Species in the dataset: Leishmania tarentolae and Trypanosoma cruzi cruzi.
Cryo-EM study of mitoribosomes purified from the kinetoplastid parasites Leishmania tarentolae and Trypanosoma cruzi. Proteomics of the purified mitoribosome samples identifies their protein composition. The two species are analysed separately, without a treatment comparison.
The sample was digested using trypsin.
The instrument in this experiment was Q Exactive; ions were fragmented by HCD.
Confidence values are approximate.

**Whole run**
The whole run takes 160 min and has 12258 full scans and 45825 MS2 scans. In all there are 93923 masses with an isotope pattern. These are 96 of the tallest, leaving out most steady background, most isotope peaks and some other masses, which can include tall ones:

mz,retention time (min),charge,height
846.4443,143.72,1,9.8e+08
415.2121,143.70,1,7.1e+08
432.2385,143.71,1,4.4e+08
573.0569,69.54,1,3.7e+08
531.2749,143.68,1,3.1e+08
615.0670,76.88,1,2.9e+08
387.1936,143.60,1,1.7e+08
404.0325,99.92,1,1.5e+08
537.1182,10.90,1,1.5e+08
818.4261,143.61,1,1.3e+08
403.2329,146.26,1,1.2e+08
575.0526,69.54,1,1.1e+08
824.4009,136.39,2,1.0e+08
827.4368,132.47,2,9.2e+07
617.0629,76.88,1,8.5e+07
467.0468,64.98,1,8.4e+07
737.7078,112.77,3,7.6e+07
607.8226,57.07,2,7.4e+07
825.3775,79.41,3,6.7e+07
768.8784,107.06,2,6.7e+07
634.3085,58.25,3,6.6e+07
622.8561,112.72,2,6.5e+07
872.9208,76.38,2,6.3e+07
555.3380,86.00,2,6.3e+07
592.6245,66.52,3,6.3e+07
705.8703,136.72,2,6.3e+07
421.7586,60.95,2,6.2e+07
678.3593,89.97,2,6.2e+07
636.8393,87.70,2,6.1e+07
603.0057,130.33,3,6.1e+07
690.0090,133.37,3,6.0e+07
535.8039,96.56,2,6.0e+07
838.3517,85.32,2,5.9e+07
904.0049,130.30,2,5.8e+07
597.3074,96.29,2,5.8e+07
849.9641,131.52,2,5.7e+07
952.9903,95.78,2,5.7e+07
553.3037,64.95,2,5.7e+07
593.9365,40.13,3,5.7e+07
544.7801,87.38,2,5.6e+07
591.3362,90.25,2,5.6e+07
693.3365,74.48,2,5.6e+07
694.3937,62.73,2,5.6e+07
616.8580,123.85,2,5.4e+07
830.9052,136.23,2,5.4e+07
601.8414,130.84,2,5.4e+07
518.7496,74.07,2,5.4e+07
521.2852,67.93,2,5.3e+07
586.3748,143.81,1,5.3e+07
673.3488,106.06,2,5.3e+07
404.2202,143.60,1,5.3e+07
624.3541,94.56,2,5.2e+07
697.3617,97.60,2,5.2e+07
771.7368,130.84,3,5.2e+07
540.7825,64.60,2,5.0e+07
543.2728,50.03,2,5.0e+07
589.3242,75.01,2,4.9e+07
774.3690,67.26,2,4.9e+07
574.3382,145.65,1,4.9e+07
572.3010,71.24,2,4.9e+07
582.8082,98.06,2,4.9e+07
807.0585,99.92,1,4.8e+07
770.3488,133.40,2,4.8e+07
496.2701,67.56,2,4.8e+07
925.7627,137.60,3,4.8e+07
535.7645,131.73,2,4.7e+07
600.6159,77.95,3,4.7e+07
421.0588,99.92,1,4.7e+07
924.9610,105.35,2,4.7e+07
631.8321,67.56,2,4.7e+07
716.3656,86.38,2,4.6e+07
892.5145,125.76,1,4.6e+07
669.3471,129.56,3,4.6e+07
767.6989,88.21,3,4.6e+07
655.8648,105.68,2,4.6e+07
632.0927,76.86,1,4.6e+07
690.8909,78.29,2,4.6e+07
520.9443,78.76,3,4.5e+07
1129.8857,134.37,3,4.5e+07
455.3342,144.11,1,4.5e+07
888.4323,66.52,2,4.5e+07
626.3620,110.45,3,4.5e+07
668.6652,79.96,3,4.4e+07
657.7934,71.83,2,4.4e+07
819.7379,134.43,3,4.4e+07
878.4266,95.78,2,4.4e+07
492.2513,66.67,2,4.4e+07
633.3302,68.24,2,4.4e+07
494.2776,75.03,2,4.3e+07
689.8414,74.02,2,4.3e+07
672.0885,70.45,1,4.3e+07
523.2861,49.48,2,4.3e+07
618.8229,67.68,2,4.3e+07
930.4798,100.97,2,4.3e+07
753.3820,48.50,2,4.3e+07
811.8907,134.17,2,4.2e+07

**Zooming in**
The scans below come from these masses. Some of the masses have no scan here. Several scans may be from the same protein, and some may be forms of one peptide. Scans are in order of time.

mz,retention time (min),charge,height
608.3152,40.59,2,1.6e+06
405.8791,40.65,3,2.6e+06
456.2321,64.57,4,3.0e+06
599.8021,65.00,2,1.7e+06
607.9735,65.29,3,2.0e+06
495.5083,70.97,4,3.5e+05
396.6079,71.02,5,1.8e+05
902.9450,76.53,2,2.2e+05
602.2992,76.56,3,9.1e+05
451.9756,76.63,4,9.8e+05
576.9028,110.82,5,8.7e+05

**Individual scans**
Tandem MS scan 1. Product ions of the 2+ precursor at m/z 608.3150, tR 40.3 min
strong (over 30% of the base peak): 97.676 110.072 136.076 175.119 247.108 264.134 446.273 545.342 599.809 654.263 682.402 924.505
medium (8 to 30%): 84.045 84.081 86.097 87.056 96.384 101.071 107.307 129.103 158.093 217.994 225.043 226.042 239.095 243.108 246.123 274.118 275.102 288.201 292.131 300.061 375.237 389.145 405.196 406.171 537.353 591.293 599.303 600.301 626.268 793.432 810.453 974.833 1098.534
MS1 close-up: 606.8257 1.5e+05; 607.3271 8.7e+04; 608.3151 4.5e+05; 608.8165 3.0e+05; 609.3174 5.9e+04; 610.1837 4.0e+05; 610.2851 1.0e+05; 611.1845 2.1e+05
Putative peptide: QYNQHVASLR
Estimated probability: 0.99
From: Pentacotripeptide-repeat region of PRORP domain-containing protein (LtaPh_2904451, A0A640KL19)
Ions assigned: y1 (175.119), y2 (288.201), y3 (375.237), y4 (446.273), y5 (545.342), y6 (682.402), y7 (810.453), y8 (924.505), b2 (292.131), b3 (406.171), y1-NH3 (158.093), y7-NH3 (793.432), b2-H2O (274.118), b2-NH3 (275.102), b3-NH3 (389.145), b5-NH3 (654.263), a1 (101.071), a2 (264.134), precursor-H2O²⁺ (599.303), precursor-NH3²⁺ (599.809), int NQ (243.108), immonium Q-NH3 (84.045), immonium L/I (86.097), immonium N (87.056), immonium H (110.072), immonium Y (136.076)

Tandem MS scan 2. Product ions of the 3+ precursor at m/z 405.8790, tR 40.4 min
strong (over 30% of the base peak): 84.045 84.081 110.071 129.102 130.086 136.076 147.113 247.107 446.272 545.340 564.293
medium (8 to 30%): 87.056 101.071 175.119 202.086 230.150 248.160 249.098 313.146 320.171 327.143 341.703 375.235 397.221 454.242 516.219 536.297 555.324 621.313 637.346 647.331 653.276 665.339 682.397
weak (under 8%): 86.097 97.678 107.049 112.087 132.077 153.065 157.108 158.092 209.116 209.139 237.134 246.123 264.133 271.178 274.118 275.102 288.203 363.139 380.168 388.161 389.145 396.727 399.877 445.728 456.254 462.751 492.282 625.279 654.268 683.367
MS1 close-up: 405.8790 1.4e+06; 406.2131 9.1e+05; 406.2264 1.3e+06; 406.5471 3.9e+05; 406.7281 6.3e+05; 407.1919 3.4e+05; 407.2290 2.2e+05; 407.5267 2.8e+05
The same neutral mass as scan 1, at another charge and at about the same time. The peaks in common include scan 1's y1, y2, y3, y4, y5 and y6.
Putative peptide: QYNQHVASLR
Estimated probability: 0.99
From: Pentacotripeptide-repeat region of PRORP domain-containing protein (LtaPh_2904451, A0A640KL19)
Ions assigned: y1 (175.119), y2 (288.203), y3 (375.235), y4 (446.272), y5 (545.340), y6 (682.397), y6²⁺ (341.703), y8²⁺ (462.751), y1-H2O (157.108), y1-NH3 (158.092), y2-NH3 (271.178), y7-H2O²⁺ (396.727), y7-NH3²⁺ (397.221), y8-NH3²⁺ (454.242), b2-H2O (274.118), b2-NH3 (275.102), b3-H2O (388.161), b3-NH3 (389.145), b4-H2O (516.219), b5-H2O (653.276), b5-NH3 (654.268), b5-H2O²⁺ (327.143), a1 (101.071), a2 (264.133), precursor-H2O³⁺ (399.877), int HV-CO (209.139), int HV (237.134), int NQH (380.168), immonium Q-NH3 (84.045), immonium L/I (86.097), immonium N (87.056), immonium H (110.071), immonium R-NH3 (112.087), immonium Y (136.076)

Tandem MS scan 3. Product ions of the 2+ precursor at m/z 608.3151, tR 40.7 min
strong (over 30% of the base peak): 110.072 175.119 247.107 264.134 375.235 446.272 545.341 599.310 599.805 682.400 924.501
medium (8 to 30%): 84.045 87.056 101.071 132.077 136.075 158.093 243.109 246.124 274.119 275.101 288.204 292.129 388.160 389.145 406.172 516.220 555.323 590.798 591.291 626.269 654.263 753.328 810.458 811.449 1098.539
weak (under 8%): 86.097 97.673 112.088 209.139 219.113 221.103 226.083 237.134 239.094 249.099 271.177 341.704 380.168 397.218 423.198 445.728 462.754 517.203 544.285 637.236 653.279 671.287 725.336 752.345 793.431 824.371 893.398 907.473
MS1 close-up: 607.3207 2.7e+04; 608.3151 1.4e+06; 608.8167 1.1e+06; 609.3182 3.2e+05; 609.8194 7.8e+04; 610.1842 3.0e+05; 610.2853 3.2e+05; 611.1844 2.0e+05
Same precursor as scan 1 and at about the same time. Recurring here: scan 1's y1, y2, y3, y4, y5, y6, y7 and y8.
Putative peptide: QYNQHVASLR
Estimated probability: 0.99
From: Pentacotripeptide-repeat region of PRORP domain-containing protein (LtaPh_2904451, A0A640KL19)
Ions assigned: y1 (175.119), y2 (288.204), y3 (375.235), y4 (446.272), y5 (545.341), y6 (682.400), y6²⁺ (341.704), y7 (810.458), y8 (924.501), y8²⁺ (462.754), y9²⁺ (544.285), b2 (292.129), b3 (406.172), b5 (671.287), y1-NH3 (158.093), y2-NH3 (271.177), y7-NH3 (793.431), y7-NH3²⁺ (397.218), y8-NH3 (907.473), b2-H2O (274.119), b2-NH3 (275.101), b3-H2O (388.160), b3-NH3 (389.145), b4-H2O (516.220), b4-NH3 (517.203), b5-H2O (653.279), b5-NH3 (654.263), b6-H2O (752.345), b6-NH3 (753.328), b7-NH3 (824.371), a1 (101.071), a2 (264.134), precursor-H2O²⁺ (599.310), precursor-NH3²⁺ (599.805), int HV-CO (209.139), int HV (237.134), int NQ (243.109), int NQH (380.168), immonium Q-NH3 (84.045), immonium L/I (86.097), immonium N (87.056), immonium H (110.072), immonium R-NH3 (112.088), immonium Y (136.075)

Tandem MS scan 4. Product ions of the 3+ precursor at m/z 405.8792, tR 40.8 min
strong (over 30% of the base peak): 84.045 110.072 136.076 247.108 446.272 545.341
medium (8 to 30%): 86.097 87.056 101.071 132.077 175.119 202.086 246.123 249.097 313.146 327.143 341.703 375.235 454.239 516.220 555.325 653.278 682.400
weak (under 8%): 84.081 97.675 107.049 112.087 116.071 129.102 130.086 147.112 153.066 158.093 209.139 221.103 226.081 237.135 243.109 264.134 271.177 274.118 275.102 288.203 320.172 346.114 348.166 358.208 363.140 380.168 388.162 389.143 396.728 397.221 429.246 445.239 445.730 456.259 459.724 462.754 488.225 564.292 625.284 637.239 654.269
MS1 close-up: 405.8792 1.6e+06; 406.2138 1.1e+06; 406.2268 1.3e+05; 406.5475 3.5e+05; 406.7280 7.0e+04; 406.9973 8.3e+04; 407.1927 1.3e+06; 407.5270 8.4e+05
Same neutral mass as scan 3, in a different charge state and at about the same time. Recurring here: that scan's y1, y2, y3, y4, y5, y6, y6²⁺ and y8²⁺.
Putative peptide: QYNQHVASLR
Estimated probability: 0.99
From: Pentacotripeptide-repeat region of PRORP domain-containing protein (LtaPh_2904451, A0A640KL19)
Ions assigned: y1 (175.119), y2 (288.203), y3 (375.235), y4 (446.272), y5 (545.341), y6 (682.400), y6²⁺ (341.703), y8²⁺ (462.754), y1-NH3 (158.093), y2-NH3 (271.177), y3-NH3 (358.208), y4-NH3 (429.246), y7-H2O²⁺ (396.728), y7-NH3²⁺ (397.221), y8-NH3²⁺ (454.239), b2-H2O (274.118), b2-NH3 (275.102), b3-H2O (388.162), b3-NH3 (389.143), b4-H2O (516.220), b5-H2O (653.278), b5-NH3 (654.269), b5-H2O²⁺ (327.143), a1 (101.071), a2 (264.134), int HV-CO (209.139), int HV (237.135), int NQ (243.109), int NQH (380.168), immonium Q-NH3 (84.045), immonium L/I (86.097), immonium N (87.056), immonium H (110.072), immonium R-NH3 (112.087), immonium Y (136.076)

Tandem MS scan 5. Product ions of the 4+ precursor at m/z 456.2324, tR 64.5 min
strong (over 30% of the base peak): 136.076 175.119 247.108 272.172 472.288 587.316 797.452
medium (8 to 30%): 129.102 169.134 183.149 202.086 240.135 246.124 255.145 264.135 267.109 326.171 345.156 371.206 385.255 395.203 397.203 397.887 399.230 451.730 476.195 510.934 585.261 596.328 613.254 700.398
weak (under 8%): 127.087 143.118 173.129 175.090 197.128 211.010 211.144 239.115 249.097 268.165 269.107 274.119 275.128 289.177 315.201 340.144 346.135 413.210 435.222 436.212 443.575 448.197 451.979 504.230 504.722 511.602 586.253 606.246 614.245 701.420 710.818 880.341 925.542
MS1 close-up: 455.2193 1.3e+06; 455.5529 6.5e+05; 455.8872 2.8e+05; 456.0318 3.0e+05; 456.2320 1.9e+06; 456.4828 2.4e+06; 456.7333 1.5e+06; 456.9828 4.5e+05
Putative peptide: QYAMHHEKPLDSLPR
Estimated probability: 0.99
From: Pentacotripeptide-repeat region of PRORP domain-containing protein (LtaPh_2904451, A0A640KL19)
Ions assigned: y1 (175.119), y2 (272.172), y3 (385.255), y4 (472.288), y5 (587.316), y6 (700.398), y7 (797.452), y7²⁺ (399.230), y8 (925.542), y10²⁺ (596.328), y10³⁺ (397.887), y11³⁺ (443.575), y13³⁺ (510.934), y2-NH3 (255.145), b2-H2O (274.119), b3-H2O (345.156), b4-H2O (476.195), b5-H2O (613.254), b5-NH3 (614.245), b7-NH3 (880.341), b8-H2O²⁺ (504.230), b8-NH3²⁺ (504.722), b12-NH3²⁺ (710.818), a2 (264.135), precursor-H2O⁴⁺ (451.730), precursor-NH3⁴⁺ (451.979), int PL-CO (183.149), int PL (211.144), int HE-CO (239.115), int HE-H2O (249.097), int HE (267.109), int MH (269.107), int PLD (326.171), int AMH (340.144), int HEK (395.203), immonium Y (136.076)

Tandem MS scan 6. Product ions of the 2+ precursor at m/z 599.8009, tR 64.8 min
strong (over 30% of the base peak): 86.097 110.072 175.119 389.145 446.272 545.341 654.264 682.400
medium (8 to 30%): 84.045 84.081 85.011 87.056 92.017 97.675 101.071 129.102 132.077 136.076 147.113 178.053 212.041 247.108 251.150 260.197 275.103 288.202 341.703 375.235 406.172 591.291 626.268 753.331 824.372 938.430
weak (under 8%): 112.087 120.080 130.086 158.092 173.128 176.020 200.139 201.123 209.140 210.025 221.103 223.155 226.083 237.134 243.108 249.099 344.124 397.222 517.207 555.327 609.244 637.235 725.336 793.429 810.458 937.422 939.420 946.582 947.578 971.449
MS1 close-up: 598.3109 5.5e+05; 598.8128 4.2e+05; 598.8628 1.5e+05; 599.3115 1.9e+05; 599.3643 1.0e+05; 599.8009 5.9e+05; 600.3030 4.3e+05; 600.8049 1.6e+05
Relative to scan 2, the neutral mass is about 17.03 Da lighter. Recurring here: that scan's y1, y2, y3, y4, y5, y6 and y6²⁺.
Putative peptide: [Gln->pyro-Glu]-QYNQHVASLR
Estimated probability: 0.99
From: Pentacotripeptide-repeat region of PRORP domain-containing protein (LtaPh_2904451, A0A640KL19)
Ions assigned: y1 (175.119), y2 (288.202), y3 (375.235), y4 (446.272), y5 (545.341), y6 (682.400), y6²⁺ (341.703), y7 (810.458), b2 (275.103), b3 (389.145), b4 (517.207), b5 (654.264), b6 (753.331), b7 (824.372), y1-NH3 (158.092), y7-NH3 (793.429), y7-NH3²⁺ (397.222), b5-NH3 (637.235), a1 (84.045), a2 (247.108), a5 (626.268), a6 (725.336), precursor-NH3²⁺ (591.291), int SL-CO (173.128), int SL (201.123), int HV-CO (209.140), int HV (237.134), int NQ (243.108), int YNQ (406.172), immonium L/I (86.097), immonium N (87.056), immonium Q (101.071), immonium H (110.072), immonium R-NH3 (112.087), immonium Y (136.076)

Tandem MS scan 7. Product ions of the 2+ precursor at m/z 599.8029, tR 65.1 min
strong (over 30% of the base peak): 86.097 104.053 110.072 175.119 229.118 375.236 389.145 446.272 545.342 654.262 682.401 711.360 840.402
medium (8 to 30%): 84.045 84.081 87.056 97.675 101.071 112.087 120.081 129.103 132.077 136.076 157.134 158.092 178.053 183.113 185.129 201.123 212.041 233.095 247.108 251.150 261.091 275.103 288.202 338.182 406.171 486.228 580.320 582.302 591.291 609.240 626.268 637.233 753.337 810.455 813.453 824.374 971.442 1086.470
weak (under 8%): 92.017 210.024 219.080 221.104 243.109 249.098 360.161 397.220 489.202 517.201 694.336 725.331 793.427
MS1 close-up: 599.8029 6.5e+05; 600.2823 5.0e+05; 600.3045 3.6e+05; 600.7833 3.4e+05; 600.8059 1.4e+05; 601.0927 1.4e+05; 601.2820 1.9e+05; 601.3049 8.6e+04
Same precursor as scan 6 and at about the same time. The peaks in common include scan 6's b7, y1, y2, y3, y4, y5, y6 and y7.
Putative peptide: [Gln->pyro-Glu]-QYNQHVASLR
Estimated probability: 0.99
From: Pentacotripeptide-repeat region of PRORP domain-containing protein (LtaPh_2904451, A0A640KL19)
Ions assigned: y1 (175.119), y2 (288.202), y3 (375.236), y4 (446.272), y5 (545.342), y6 (682.401), y7 (810.455), b2 (275.103), b3 (389.145), b4 (517.201), b5 (654.262), b6 (753.337), b7 (824.374), y1-NH3 (158.092), y7-NH3 (793.427), y7-NH3²⁺ (397.220), b5-NH3 (637.233), a1 (84.045), a2 (247.108), a5 (626.268), precursor-NH3²⁺ (591.291), int SL-H2O (183.113), int SL (201.123), int NQ (243.109), int YNQ (406.171), immonium L/I (86.097), immonium N (87.056), immonium Q (101.071), immonium H (110.072), immonium R-NH3 (112.087), immonium Y (136.076)
Another precursor seems to contribute: LDMEMNKYR/2 at m/z 600.28, with b2 (229.118), y2 (338.182), b3 (360.161), b4 (489.202), y4 (580.320), y5 (711.360), y6 (840.402), y7 (971.442), y8 (1086.470)

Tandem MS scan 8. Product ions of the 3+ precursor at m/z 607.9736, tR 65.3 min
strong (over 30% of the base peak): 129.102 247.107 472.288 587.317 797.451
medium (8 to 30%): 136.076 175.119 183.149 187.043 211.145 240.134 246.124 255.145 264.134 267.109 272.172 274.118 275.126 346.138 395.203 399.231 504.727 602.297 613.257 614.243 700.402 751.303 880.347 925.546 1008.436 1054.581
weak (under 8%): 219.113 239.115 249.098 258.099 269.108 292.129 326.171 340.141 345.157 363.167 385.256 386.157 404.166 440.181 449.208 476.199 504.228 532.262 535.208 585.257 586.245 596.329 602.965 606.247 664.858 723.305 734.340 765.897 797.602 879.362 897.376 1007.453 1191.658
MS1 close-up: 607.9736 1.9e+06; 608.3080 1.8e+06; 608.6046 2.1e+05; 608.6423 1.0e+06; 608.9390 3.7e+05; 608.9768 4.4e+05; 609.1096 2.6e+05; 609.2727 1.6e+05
Same neutral mass as scan 5, in a different charge state. Recurring here: scan 5's y3, y4, y5, y6, y7, y7²⁺, y8 and y10²⁺.
Putative peptide: QYAMHHEKPLDSLPR
Estimated probability: 0.99
From: Pentacotripeptide-repeat region of PRORP domain-containing protein (LtaPh_2904451, A0A640KL19)
Ions assigned: y1 (175.119), y2 (272.172), y3 (385.256), y4 (472.288), y5 (587.317), y6 (700.402), y7 (797.451), y7²⁺ (399.231), y8 (925.546), y9 (1054.581), y10 (1191.658), y10²⁺ (596.329), y11²⁺ (664.858), y13²⁺ (765.897), b2 (292.129), b3 (363.167), b7 (897.376), y2-NH3 (255.145), b2-H2O (274.118), b3-H2O (345.157), b3-NH3 (346.138), b4-H2O (476.199), b5-H2O (613.257), b5-NH3 (614.243), b6-NH3 (751.303), b7-H2O (879.362), b7-NH3 (880.347), b7-H2O²⁺ (440.181), b8-H2O (1007.453), b8-NH3 (1008.436), b8-H2O²⁺ (504.228), b8-NH3²⁺ (504.727), a2 (264.134), precursor-NH3³⁺ (602.297), int PL-CO (183.149), int PL (211.145), int HE-CO (239.115), int HE-H2O (249.098), int HE (267.109), int MH (269.108), int HH (275.126), int PLD (326.171), int HHE-H2O (386.157), int HEK (395.203), int HHE (404.166), int HHEK (532.262), int MHHE (535.208), immonium Y (136.076)

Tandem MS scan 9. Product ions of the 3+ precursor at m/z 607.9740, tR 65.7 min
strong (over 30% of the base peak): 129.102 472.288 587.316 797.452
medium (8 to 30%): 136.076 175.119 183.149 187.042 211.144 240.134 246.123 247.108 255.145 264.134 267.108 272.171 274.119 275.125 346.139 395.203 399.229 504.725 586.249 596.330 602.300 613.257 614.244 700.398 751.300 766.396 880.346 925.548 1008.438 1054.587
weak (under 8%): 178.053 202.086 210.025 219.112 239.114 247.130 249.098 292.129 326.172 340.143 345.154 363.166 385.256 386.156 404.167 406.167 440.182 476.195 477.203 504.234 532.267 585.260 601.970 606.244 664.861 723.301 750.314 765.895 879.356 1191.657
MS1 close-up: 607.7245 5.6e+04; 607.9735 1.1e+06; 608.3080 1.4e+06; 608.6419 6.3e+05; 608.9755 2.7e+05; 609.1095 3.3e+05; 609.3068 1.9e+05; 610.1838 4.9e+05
Same neutral mass as scan 5, at another charge. Shared peaks include that scan's y3, y4, y5, y6, y7, y7²⁺, y8 and y10²⁺.
Putative peptide: QYAMHHEKPLDSLPR
Estimated probability: 0.99
From: Pentacotripeptide-repeat region of PRORP domain-containing protein (LtaPh_2904451, A0A640KL19)
Ions assigned: y1 (175.119), y2 (272.171), y3 (385.256), y4 (472.288), y5 (587.316), y6 (700.398), y7 (797.452), y7²⁺ (399.229), y8 (925.548), y9 (1054.587), y10 (1191.657), y10²⁺ (596.330), y11²⁺ (664.861), y13²⁺ (765.895), b2 (292.129), b3 (363.166), y2-NH3 (255.145), b2-H2O (274.119), b3-H2O (345.154), b3-NH3 (346.139), b4-H2O (476.195), b5-H2O (613.257), b5-NH3 (614.244), b6-H2O (750.314), b6-NH3 (751.300), b7-H2O (879.356), b7-NH3 (880.346), b7-H2O²⁺ (440.182), b8-NH3 (1008.438), b8-H2O²⁺ (504.234), b8-NH3²⁺ (504.725), a2 (264.134), precursor-H2O³⁺ (601.970), precursor-NH3³⁺ (602.300), int PL-CO (183.149), int PL (211.144), int HE-CO (239.114), int HH-CO (247.130), int HE-H2O (249.098), int HE (267.108), int HH (275.125), int PLD (326.172), int AMH (340.143), int HHE-H2O (386.156), int HEK (395.203), int HHE (404.167), int MHH (406.167), int AMHH (477.203), immonium Y (136.076)

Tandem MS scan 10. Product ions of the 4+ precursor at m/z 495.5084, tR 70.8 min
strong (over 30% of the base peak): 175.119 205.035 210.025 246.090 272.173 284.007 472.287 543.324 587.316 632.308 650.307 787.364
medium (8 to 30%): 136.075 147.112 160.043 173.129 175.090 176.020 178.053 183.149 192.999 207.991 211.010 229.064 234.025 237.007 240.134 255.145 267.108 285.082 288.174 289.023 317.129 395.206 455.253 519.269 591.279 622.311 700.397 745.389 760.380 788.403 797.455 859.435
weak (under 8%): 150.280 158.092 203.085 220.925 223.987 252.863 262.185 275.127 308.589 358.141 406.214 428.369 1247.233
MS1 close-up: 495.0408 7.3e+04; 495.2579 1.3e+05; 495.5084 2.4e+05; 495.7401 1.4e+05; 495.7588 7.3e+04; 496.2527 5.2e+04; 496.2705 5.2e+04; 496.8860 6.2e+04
Putative peptide: RQYAMHHEKPLDSLPR picked at isotope +1
Estimated probability: 0.99
From: Pentacotripeptide-repeat region of PRORP domain-containing protein (LtaPh_2904451, A0A640KL19)
Ions assigned: y1 (175.119), y2 (272.173), y4 (472.287), y5 (587.316), y6 (700.397), y7 (797.455), b4 (519.269), b5 (650.307), b6 (787.364), b9²⁺ (591.279), y1-NH3 (158.092), y2-NH3 (255.145), y4-NH3 (455.253), b5-H2O (632.308), a5 (622.311), int AM-CO (175.090), int AM (203.085), int HE (267.108), int HH (275.127), int HEK (395.206), immonium Y (136.075)

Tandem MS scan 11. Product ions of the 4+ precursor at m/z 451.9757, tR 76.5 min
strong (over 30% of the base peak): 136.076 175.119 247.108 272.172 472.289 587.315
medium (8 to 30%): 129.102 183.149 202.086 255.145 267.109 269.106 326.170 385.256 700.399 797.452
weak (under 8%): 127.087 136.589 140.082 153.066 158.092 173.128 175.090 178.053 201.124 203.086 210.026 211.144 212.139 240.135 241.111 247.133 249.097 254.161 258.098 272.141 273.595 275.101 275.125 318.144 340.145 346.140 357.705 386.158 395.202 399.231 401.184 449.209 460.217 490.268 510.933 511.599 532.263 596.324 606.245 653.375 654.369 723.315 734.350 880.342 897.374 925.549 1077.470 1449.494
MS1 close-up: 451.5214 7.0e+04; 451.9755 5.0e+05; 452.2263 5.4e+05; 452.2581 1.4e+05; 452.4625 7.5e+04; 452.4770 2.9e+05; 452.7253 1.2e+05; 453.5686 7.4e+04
Against scan 8, this peptide measures about 17.03 Da lighter. Shared peaks include that scan's y3, y4, y5, y6, y7, y7²⁺, y8 and y10²⁺. Moved by the same mass: scan 8's b2 to 275.101, b3 to 346.140, b7 to 880.342.
Putative peptide: [Gln->pyro-Glu]-QYAMHHEKPLDSLPR
Estimated probability: 0.99
From: Pentacotripeptide-repeat region of PRORP domain-containing protein (LtaPh_2904451, A0A640KL19)
Ions assigned: y1 (175.119), y2 (272.172), y2²⁺ (136.589), y3 (385.256), y4 (472.289), y5 (587.315), y6 (700.399), y7 (797.452), y7²⁺ (399.231), y8 (925.549), y10²⁺ (596.324), y13³⁺ (510.933), b2 (275.101), b3 (346.140), b7 (880.342), y1-NH3 (158.092), y2-H2O (254.161), y2-NH3 (255.145), a2 (247.108), a3 (318.144), int SL-CO (173.128), int AM-CO (175.090), int PL-CO (183.149), int SL (201.124), int AM (203.086), int PL (211.144), int MH-CO (241.111), int HH-CO (247.133), int HE-H2O (249.097), int HE (267.109), int MH (269.106), int HH (275.125), int PLD (326.170), int AMH (340.145), int HEK (395.202), int HHEK (532.263), immonium Y (136.076)

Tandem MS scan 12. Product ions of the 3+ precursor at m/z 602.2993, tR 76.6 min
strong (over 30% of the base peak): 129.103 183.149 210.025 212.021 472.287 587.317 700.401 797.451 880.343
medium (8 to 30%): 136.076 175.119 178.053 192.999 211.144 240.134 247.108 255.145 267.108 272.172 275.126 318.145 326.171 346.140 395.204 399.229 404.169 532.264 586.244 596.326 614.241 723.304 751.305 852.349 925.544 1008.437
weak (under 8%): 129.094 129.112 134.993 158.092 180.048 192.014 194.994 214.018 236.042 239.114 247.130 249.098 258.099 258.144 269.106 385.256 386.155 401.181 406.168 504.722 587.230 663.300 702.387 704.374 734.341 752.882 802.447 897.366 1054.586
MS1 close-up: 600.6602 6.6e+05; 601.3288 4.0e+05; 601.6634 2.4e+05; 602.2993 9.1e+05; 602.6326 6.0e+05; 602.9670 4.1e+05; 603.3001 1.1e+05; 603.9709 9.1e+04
The same neutral mass as scan 11, in a different charge state and at about the same time. The peaks in common include that scan's y3, y4, y5, y6, y7, y7²⁺, y8 and y10²⁺.
Putative peptide: [Gln->pyro-Glu]-QYAMHHEKPLDSLPR
Estimated probability: 0.99
From: Pentacotripeptide-repeat region of PRORP domain-containing protein (LtaPh_2904451, A0A640KL19)
Ions assigned: y1 (175.119), y2 (272.172), y3 (385.256), y4 (472.287), y5 (587.317), y6 (700.401), y7 (797.451), y7²⁺ (399.229), y8 (925.544), y9 (1054.586), y10²⁺ (596.326), b3 (346.140), b5 (614.241), b6 (751.305), b7 (880.343), b8 (1008.437), b8²⁺ (504.722), y1-NH3 (158.092), y2-NH3 (255.145), a2 (247.108), a3 (318.145), a5 (586.244), a6 (723.304), a7 (852.349), int PL-CO (183.149), int PL (211.144), int HE-CO (239.114), int EK-H2O (240.134), int HH-CO (247.130), int HE-H2O (249.098), int EK (258.144), int HE (267.108), int MH (269.106), int HH (275.126), int PLD (326.171), int HHE-H2O (386.155), int HEK (395.204), int HHE (404.169), int MHH (406.168), int HHEK (532.264), immonium R (129.112), immonium Y (136.076)

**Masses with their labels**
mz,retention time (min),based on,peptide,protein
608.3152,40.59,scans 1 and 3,QYNQHVASLR,Pentacotripeptide-repeat region of PRORP domain-containing protein (A0A640KL19)
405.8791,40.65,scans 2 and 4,QYNQHVASLR,Pentacotripeptide-repeat region of PRORP domain-containing protein (A0A640KL19)
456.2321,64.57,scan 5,QYAMHHEKPLDSLPR,Pentacotripeptide-repeat region of PRORP domain-containing protein (A0A640KL19)
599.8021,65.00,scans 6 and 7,[Gln->pyro-Glu]-QYNQHVASLR,Pentacotripeptide-repeat region of PRORP domain-containing protein (A0A640KL19)
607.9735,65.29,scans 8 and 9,QYAMHHEKPLDSLPR,Pentacotripeptide-repeat region of PRORP domain-containing protein (A0A640KL19)
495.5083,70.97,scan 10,RQYAMHHEKPLDSLPR picked at isotope +1,Pentacotripeptide-repeat region of PRORP domain-containing protein (A0A640KL19)
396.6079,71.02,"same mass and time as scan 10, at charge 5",RQYAMHHEKPLDSLPR picked at isotope +1,Pentacotripeptide-repeat region of PRORP domain-containing protein (A0A640KL19)
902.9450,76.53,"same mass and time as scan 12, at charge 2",[Gln->pyro-Glu]-QYAMHHEKPLDSLPR,Pentacotripeptide-repeat region of PRORP domain-containing protein (A0A640KL19)
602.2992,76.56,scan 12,[Gln->pyro-Glu]-QYAMHHEKPLDSLPR,Pentacotripeptide-repeat region of PRORP domain-containing protein (A0A640KL19)
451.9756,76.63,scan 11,[Gln->pyro-Glu]-QYAMHHEKPLDSLPR,Pentacotripeptide-repeat region of PRORP domain-containing protein (A0A640KL19)
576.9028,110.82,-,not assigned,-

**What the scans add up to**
- Scans 1, 2, 3, 4, 5, 6, 7, 8, 9, 10, 11 and 12: 3 peptides of Pentacotripeptide-repeat region of PRORP domain-containing protein (LtaPh_2904451, A0A640KL19). These scans cover residues 62-87 of its 564 residues.